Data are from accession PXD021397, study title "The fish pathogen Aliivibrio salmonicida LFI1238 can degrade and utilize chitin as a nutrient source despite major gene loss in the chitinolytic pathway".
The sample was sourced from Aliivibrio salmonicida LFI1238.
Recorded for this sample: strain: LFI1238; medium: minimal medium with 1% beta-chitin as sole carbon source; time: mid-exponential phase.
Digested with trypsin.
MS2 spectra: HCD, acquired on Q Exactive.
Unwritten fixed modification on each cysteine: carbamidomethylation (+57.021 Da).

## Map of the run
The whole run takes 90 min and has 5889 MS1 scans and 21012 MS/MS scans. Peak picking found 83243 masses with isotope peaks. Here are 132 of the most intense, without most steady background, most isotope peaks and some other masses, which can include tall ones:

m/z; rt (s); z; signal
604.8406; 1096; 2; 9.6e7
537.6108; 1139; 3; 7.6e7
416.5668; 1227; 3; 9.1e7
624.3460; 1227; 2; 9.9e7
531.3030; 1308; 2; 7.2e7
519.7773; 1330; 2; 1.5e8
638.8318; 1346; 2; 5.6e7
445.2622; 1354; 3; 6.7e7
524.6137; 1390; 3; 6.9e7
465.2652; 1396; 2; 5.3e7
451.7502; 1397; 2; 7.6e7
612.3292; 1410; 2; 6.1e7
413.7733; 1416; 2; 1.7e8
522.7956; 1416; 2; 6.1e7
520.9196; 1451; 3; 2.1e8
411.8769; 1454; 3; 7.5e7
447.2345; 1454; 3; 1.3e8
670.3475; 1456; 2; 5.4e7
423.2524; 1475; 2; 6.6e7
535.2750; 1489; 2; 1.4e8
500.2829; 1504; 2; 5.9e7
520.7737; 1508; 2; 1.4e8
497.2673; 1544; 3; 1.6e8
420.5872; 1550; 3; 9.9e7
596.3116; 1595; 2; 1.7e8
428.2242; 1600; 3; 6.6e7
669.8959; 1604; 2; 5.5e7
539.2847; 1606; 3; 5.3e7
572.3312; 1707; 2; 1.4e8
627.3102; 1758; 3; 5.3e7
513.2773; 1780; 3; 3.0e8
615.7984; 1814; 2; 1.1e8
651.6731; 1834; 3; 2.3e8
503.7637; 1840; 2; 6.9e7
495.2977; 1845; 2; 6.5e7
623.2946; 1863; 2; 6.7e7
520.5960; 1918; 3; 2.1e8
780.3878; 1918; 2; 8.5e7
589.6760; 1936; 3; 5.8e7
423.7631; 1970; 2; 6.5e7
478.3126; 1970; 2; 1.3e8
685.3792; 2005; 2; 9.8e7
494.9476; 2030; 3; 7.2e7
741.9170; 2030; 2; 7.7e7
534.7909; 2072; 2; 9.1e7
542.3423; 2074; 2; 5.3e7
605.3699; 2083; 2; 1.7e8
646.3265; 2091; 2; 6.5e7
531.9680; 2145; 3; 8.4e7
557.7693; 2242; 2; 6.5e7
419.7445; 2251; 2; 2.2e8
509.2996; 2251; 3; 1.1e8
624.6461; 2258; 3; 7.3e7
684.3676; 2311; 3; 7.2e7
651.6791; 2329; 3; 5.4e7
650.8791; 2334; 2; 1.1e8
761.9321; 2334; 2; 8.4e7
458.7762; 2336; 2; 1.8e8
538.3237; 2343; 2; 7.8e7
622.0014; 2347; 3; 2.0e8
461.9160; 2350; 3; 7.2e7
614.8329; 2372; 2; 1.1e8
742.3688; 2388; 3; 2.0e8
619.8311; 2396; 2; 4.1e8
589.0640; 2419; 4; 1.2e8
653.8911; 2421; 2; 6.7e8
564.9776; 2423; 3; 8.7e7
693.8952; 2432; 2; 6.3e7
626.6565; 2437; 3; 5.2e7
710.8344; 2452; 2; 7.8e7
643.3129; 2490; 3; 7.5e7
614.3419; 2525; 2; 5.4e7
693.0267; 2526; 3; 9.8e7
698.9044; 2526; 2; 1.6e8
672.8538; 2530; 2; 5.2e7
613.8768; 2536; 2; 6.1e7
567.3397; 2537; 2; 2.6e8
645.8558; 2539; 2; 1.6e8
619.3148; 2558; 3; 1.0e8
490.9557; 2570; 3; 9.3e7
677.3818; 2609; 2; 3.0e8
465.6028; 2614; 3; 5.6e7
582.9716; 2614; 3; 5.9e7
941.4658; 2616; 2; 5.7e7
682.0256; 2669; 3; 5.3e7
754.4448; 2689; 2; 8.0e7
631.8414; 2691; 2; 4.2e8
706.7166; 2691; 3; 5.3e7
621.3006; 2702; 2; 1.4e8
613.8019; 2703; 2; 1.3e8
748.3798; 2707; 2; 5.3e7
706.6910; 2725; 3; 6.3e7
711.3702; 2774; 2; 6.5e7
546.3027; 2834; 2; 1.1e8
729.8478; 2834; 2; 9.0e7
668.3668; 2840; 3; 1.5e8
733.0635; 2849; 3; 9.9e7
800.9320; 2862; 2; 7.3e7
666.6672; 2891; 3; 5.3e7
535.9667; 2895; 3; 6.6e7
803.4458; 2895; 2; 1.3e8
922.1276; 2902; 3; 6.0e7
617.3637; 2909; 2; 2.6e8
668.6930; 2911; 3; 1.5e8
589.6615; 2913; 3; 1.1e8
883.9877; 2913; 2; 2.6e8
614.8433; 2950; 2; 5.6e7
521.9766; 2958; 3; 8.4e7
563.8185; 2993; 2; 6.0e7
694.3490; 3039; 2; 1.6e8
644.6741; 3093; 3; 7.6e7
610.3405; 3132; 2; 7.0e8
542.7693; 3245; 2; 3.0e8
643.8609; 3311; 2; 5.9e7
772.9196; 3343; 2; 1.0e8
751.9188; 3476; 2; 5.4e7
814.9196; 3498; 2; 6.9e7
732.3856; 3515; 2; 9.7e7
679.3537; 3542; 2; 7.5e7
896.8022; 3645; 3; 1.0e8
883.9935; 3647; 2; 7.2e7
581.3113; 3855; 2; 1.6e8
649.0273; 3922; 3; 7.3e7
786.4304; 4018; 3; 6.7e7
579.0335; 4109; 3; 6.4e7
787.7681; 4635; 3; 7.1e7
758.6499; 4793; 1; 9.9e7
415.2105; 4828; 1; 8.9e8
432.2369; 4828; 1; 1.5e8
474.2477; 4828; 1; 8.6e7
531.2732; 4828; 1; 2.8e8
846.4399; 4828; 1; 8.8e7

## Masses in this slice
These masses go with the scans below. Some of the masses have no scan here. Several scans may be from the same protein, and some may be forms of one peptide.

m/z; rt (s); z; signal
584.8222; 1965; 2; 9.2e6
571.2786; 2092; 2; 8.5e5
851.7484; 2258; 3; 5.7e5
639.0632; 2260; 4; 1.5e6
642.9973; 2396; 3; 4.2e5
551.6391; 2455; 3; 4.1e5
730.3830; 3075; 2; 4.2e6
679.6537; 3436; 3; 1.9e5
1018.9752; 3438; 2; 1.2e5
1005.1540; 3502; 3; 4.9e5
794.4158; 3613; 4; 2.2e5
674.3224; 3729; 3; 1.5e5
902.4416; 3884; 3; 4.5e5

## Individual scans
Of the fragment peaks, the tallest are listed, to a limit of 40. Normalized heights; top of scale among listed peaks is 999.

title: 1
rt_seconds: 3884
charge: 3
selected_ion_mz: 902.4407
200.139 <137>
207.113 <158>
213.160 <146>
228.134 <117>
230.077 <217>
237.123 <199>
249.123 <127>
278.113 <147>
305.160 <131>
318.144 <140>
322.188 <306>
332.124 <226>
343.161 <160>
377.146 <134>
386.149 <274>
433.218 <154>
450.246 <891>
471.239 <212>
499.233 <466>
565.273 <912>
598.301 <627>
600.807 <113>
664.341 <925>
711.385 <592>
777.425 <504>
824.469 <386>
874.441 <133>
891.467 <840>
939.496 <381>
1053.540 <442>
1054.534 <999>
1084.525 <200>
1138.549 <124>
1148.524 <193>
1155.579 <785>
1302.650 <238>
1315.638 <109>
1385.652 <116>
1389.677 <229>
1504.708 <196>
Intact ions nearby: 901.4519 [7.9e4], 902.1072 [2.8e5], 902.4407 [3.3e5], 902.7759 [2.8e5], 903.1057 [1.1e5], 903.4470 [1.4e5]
Fragment assignments:
322.19: y2 +FR
450.25: y3 +Q
565.27: y4 +D
664.34: y5 +V
777.43: y6 +L
891.47: y7 +N
1054.53: y8 +Y
1155.58: y9 +T
1302.65: y10 +F
1389.68: y11 +S
1504.71: y12 +D
386.15: b3 +M(+15.99)TH
499.23: b4 +I
598.30: b5 +V
711.39: b6 +L
824.47: b7 +L
939.50: b8 +D
1053.54: b9 +N
600.81: b10++ +F
1315.64: b11 +D
305.16: y2-NH3
433.22: y3-NH3
874.44: y7-NH3
1138.55: y9-NH3
1385.65: b12-NH3
471.24: a4
200.14: internal NL-CO
213.16: internal IV
228.13: internal NL
230.08: internal DN
249.12: internal FT
278.11: internal YN
343.16: internal LDN
377.15: internal DNF
Rank 1: M(+15.99)THIVLLDNFDSFTYNLVDQFR as its M+1 isotope [confident, 99%]

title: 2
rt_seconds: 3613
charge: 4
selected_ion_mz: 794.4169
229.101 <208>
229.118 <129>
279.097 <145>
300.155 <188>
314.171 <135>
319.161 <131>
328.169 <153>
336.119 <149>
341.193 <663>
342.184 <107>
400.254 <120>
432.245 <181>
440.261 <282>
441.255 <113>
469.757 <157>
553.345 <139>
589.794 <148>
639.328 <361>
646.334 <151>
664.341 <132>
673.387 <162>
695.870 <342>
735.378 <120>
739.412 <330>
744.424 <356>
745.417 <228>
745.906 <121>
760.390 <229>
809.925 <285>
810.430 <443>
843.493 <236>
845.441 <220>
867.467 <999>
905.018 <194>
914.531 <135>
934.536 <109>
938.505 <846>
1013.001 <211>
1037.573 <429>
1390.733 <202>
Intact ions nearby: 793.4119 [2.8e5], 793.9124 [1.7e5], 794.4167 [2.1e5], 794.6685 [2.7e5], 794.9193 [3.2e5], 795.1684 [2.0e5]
Fragment assignments:
341.19: y3 +HGK
440.26: y4 +V
553.35: y5 +I
739.41: y7 +GE
867.47: y9 +GA
938.51: y10 +A
469.76: y10++
1037.57: y11 +V
328.17: b3 +VPM
441.26: b4 +I
639.33: b12++
1390.73: b13 +I
695.87: b13++
809.93: b15++ +VE
845.44: b16++ +A
1013.00: b19++ +YDG
229.10: internal PM
229.12: internal VE
279.10: internal YD
300.16: internal VEA
336.12: internal YDG
342.18: internal PMI
810.43: b15++ isotope
Rank 1: VPMIGICLGHQAIVEAYDGIVAGAGEIVHGK [confident, 99%]
Looks chimeric with: GEWEGIDVEYCQAVAAAVLGDK, 3+, precursor 794.04. Ions: y3 319.16, y4 432.25, y7 673.39, y8 744.42, y9 843.49, y10 914.53

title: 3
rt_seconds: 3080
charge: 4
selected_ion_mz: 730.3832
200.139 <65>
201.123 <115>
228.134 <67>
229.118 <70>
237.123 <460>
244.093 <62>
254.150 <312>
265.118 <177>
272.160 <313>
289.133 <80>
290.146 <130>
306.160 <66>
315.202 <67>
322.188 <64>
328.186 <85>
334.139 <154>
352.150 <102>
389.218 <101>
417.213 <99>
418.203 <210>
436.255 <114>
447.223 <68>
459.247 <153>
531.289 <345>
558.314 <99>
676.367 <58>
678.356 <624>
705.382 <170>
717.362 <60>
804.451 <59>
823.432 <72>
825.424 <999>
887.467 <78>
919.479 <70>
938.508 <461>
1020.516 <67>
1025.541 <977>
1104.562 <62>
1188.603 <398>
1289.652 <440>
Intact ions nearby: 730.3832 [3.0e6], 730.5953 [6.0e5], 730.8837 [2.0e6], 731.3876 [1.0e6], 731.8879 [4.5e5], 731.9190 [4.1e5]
Fragment assignments: -
Rank 1: none found

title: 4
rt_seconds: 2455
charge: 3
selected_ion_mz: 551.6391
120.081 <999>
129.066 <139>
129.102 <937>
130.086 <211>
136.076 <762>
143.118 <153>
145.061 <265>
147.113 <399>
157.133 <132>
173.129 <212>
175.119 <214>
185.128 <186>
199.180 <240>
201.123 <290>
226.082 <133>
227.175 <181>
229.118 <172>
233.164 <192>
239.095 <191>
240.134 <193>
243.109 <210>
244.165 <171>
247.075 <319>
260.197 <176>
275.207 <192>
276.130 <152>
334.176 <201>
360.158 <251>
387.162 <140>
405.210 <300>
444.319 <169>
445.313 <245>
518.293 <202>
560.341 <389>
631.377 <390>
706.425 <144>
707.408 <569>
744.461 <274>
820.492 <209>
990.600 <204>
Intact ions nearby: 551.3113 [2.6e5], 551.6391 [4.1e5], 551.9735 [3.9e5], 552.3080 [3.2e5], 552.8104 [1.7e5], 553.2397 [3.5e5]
Fragment assignments:
147.11: y1 +K
275.21: y2 +K
445.31: y4 +GL
560.34: y5 +N(+0.98)
707.41: y6 +F
820.49: y7 +I
990.60: y9 +GL
145.06: b2 +SG
387.16: b4 +NQ
129.10: y1-H2O
130.09: y1-NH3
199.18: internal LI-CO
227.18: internal LI
243.11: internal NQ
334.18: internal IYG
405.21: internal QIY
120.08: F immonium
136.08: Y immonium
Rank 1: SGNQIYGLIFN(+0.98)GLKK [confident, 99%]

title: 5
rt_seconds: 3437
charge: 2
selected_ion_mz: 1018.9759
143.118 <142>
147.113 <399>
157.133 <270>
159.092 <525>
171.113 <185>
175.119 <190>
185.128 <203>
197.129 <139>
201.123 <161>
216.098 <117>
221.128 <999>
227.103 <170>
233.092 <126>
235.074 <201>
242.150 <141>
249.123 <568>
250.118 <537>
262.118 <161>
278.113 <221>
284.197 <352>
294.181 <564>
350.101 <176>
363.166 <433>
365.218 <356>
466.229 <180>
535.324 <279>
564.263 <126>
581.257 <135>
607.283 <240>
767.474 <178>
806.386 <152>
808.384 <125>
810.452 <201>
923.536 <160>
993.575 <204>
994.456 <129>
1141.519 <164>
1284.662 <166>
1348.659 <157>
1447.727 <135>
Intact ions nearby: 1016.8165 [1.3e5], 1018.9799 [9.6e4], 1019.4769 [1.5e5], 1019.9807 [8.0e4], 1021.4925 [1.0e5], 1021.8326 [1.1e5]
Fragment assignments:
147.11: y1 +K
294.18: y2 +F
365.22: y3 +A
535.32: y5 +GI
810.45: y7 +FQ
923.54: y8 +L
1348.66: y11 +DYM(+15.99)
249.12: b2 +TF
363.17: b3 +N
1284.66: y11-CH4SO
1447.73: y12-CH4SO
221.13: a2
157.13: internal IA-CO
185.13: internal IA
242.15: internal GIA
250.12: internal NY-CO
262.12: internal FN
278.11: internal NY
Rank 1: TFNYYDYM(+15.99)LFQGIAFK [confident, 99%]
Looks chimeric with: LGIVKPWNATWFASSQEFADNLDGDFK, 3+, precursor 1019.50. Ions: b2 171.11, b3 284.20, y4 466.23, y5 581.26, y7 808.38, y10 1141.52

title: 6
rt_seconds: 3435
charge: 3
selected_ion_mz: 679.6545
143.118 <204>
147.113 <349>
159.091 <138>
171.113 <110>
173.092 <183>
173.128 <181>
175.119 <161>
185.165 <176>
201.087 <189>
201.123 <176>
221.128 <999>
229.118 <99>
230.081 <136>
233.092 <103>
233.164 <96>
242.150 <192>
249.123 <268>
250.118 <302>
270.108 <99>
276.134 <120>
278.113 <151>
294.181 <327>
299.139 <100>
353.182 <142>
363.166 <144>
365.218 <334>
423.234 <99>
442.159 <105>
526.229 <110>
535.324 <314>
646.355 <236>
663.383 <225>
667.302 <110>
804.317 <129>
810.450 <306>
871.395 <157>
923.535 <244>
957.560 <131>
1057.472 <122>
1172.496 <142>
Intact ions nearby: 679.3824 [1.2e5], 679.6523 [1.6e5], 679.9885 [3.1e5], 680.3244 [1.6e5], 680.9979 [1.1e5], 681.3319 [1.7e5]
Same neutral mass as scan 5, at another charge and at about the same time. Recurring here: scan 5's b2, b3, y1, y2, y3, y5, y7 and y8.
Fragment assignments:
147.11: y1 +K
294.18: y2 +F
365.22: y3 +A
535.32: y5 +GI
663.38: y6 +Q
810.45: y7 +F
923.54: y8 +L
249.12: b2 +TF
363.17: b3 +N
526.23: b4 +Y
804.32: b6 +YD
646.36: y6-NH3
221.13: a2
143.12: internal GI-CO
171.11: internal GI
242.15: internal GIA
250.12: internal NY-CO
276.13: internal FQ
278.11: internal NY
442.16: internal YYD
Rank 1: TFNYYDYM(+15.99)LFQGIAFK [confident, 99%]

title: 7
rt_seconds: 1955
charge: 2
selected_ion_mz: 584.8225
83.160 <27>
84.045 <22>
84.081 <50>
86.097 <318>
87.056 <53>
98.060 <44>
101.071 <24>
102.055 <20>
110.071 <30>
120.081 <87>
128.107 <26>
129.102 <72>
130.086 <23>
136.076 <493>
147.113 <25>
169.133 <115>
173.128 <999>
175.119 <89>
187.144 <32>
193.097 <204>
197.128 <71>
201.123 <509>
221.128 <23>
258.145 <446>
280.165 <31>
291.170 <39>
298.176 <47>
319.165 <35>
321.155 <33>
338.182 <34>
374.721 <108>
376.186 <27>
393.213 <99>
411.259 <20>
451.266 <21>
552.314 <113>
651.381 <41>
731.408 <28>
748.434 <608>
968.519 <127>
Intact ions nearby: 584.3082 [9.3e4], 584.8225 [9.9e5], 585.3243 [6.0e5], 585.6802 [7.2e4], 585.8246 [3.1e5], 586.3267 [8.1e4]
Fragment assignments:
175.12: y1 +R
338.18: y2 +Y
451.27: y3 +I
552.31: y4 +T
651.38: y5 +V
748.43: y6 +P
374.72: y6++
968.52: y8 +GY
201.12: b2 +SL
258.15: b3 +G
321.16: y2-NH3
731.41: y6-NH3
173.13: a2
169.13: internal PV-CO
197.13: internal PV
280.17: internal PVT-H2O
298.18: internal PVT
411.26: internal PVTI
86.10: L/I immonium
136.08: Y immonium
Rank 1: SLGYPVTIYR [confident, 99%]

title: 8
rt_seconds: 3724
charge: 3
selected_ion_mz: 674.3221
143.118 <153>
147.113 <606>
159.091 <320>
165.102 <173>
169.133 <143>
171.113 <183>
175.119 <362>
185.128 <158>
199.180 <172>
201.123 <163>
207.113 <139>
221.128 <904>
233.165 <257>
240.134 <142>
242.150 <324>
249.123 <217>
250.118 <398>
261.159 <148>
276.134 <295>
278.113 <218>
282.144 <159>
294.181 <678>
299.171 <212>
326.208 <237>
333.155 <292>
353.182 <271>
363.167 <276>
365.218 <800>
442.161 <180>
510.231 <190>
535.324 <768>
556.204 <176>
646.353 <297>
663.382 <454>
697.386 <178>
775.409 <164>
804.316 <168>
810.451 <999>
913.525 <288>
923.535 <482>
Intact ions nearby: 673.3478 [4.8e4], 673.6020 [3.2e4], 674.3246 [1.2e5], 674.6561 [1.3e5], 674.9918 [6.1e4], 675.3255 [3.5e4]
Relative to scan 5, this peptide measures about 15.99 Da lighter. Shared peaks include that scan's b2, b3, y1, y2, y3, y5, y7 and y8.
Fragment assignments:
147.11: y1 +K
294.18: y2 +F
365.22: y3 +A
535.32: y5 +GI
663.38: y6 +Q
810.45: y7 +F
923.54: y8 +L
249.12: b2 +TF
363.17: b3 +N
804.32: b6 +YYD
646.35: y6-NH3
221.13: a2
143.12: internal GI-CO
171.11: internal GI
185.13: internal IA
233.17: internal LF-CO
242.15: internal GIA
250.12: internal NY-CO
261.16: internal LF
276.13: internal FQ
278.11: internal NY
299.17: internal QGI
333.16: internal FQG
442.16: internal YYD
556.20: internal NYYD
Rank 1: TFNYYDYMLFQGIAFK [confident, 99%]

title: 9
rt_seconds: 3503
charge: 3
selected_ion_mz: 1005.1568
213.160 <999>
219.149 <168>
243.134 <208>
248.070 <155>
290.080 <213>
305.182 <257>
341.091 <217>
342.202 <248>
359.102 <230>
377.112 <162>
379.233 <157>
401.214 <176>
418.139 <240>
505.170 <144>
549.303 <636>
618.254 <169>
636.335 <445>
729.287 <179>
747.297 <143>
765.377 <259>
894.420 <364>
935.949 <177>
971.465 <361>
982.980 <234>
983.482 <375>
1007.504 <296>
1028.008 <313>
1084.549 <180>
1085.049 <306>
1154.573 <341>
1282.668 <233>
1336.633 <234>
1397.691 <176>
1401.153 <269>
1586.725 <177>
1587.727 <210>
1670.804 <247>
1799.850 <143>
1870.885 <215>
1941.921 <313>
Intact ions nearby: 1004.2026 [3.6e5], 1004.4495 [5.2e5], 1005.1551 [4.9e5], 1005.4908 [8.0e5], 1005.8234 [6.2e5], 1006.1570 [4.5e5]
Fragment assignments:
305.18: y3 +GTK
549.30: y5 +PF
636.34: y6 +S
765.38: y7 +E
894.42: y8 +E
1007.50: y9 +I
1154.57: y10 +F
1282.67: y11 +K
1397.69: y12 +D
1670.80: y14 +SW
1799.85: y15 +E
1870.89: y16 +A
935.95: y16++
1941.92: y17 +A
971.47: y17++
1028.01: y18++ +I
1084.55: y19++ +L
1336.63: y23++
1401.15: y24++ +E
213.16: b2 +VI
342.20: b3 +E
243.13: internal IE
248.07: internal SC
290.08: internal CE
359.10: internal ESC-H2O
377.11: internal ESC
418.14: internal CEQ
505.17: internal SCEQ
1085.05: y19++ isotope
Rank 1: VIESCEQLIAAESWDKFIEESPFGTK [confident, 99%]

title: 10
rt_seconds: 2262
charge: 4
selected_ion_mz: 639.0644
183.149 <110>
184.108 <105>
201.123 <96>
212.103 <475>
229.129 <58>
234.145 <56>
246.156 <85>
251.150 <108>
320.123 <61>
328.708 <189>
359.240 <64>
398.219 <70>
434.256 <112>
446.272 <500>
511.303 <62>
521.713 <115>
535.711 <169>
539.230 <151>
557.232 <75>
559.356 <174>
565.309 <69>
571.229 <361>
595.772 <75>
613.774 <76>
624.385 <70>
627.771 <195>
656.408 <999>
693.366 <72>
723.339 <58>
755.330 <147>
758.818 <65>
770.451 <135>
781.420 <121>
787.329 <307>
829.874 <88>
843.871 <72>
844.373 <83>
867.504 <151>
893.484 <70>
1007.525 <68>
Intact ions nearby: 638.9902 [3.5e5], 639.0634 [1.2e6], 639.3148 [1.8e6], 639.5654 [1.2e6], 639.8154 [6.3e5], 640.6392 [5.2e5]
Fragment assignments:
246.16: y2 +AR
359.24: y3 +I
446.27: y4 +S
559.36: y5 +L
656.41: y6 +P
328.71: y6++
770.45: y7 +N
867.50: y8 +P
434.26: y8++
535.71: b9++
571.23: b10++ +A
627.77: b11++ +I
758.82: b13++ +FD
787.33: b14++ +G
843.87: b15++ +L
229.13: y2-NH3
184.11: internal PN-CO
201.12: internal LS
212.10: internal PN
320.12: internal FDG
844.37: b15++ isotope
Rank 1: SAM(+15.99)M(+15.99)THNQHAIFDGLPNPLSIAR [confident, 99%]

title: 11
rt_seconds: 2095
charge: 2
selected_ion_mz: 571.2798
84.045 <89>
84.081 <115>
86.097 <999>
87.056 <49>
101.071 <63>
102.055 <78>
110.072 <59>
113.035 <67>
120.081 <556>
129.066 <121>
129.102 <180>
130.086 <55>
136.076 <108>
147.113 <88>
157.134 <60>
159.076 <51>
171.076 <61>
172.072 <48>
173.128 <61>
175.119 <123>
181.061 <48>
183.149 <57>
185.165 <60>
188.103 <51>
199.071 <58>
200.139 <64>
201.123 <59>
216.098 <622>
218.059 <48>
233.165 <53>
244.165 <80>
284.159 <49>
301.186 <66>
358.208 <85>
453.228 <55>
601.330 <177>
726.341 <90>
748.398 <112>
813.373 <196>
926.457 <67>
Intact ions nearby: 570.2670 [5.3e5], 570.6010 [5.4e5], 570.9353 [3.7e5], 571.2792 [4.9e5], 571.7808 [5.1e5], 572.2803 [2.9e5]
Fragment assignments:
175.12: y1 +R
453.23: y3 +FM
726.34: y5 +CI
813.37: y6 +S
926.46: y7 +I
216.10: b2 +TN
199.07: b2-NH3
188.10: a2
301.19: a3
173.13: internal IS-CO
201.12: internal IS
86.10: L/I immonium
87.06: N immonium
120.08: F immonium
Rank 1: TNISCIFMR [confident, 99%]

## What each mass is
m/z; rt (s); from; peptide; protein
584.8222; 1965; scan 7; SLGYPVTIYR; trpG
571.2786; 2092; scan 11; TNISCIFMR; fadR
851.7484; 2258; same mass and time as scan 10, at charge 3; SAM(+15.99)M(+15.99)THNQHAIFDGLPNPLSIAR; trpG
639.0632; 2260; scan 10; SAM(+15.99)M(+15.99)THNQHAIFDGLPNPLSIAR; trpG
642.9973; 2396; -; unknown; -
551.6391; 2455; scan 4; SGNQIYGLIFN(+0.98)GLKK; fadR
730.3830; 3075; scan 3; unknown; -
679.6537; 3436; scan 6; TFNYYDYM(+15.99)LFQGIAFK; fadR
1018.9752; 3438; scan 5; TFNYYDYM(+15.99)LFQGIAFK; fadR
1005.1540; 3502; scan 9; VIESCEQLIAAESWDKFIEESPFGTK; fadR
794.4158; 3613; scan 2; VPMIGICLGHQAIVEAYDGIVAGAGEIVHGK; trpG
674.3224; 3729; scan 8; TFNYYDYMLFQGIAFK; fadR
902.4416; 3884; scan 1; M(+15.99)THIVLLDNFDSFTYNLVDQFR as its M+1 isotope; trpG

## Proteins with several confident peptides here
- Scans 1, 2, 7 and 10: 4 peptides of anthranilate synthase (trpG, B6EJA6). These scans cover residues 1-32 and 78-131 of its 202 residues.
- Scans 4, 5, 6, 8, 9 and 11: 4 peptides of Fatty acid metabolism regulator protein (fadR, B6EIG4). These scans cover residues 107-115, 132-157 and 181-211 of its 280 residues.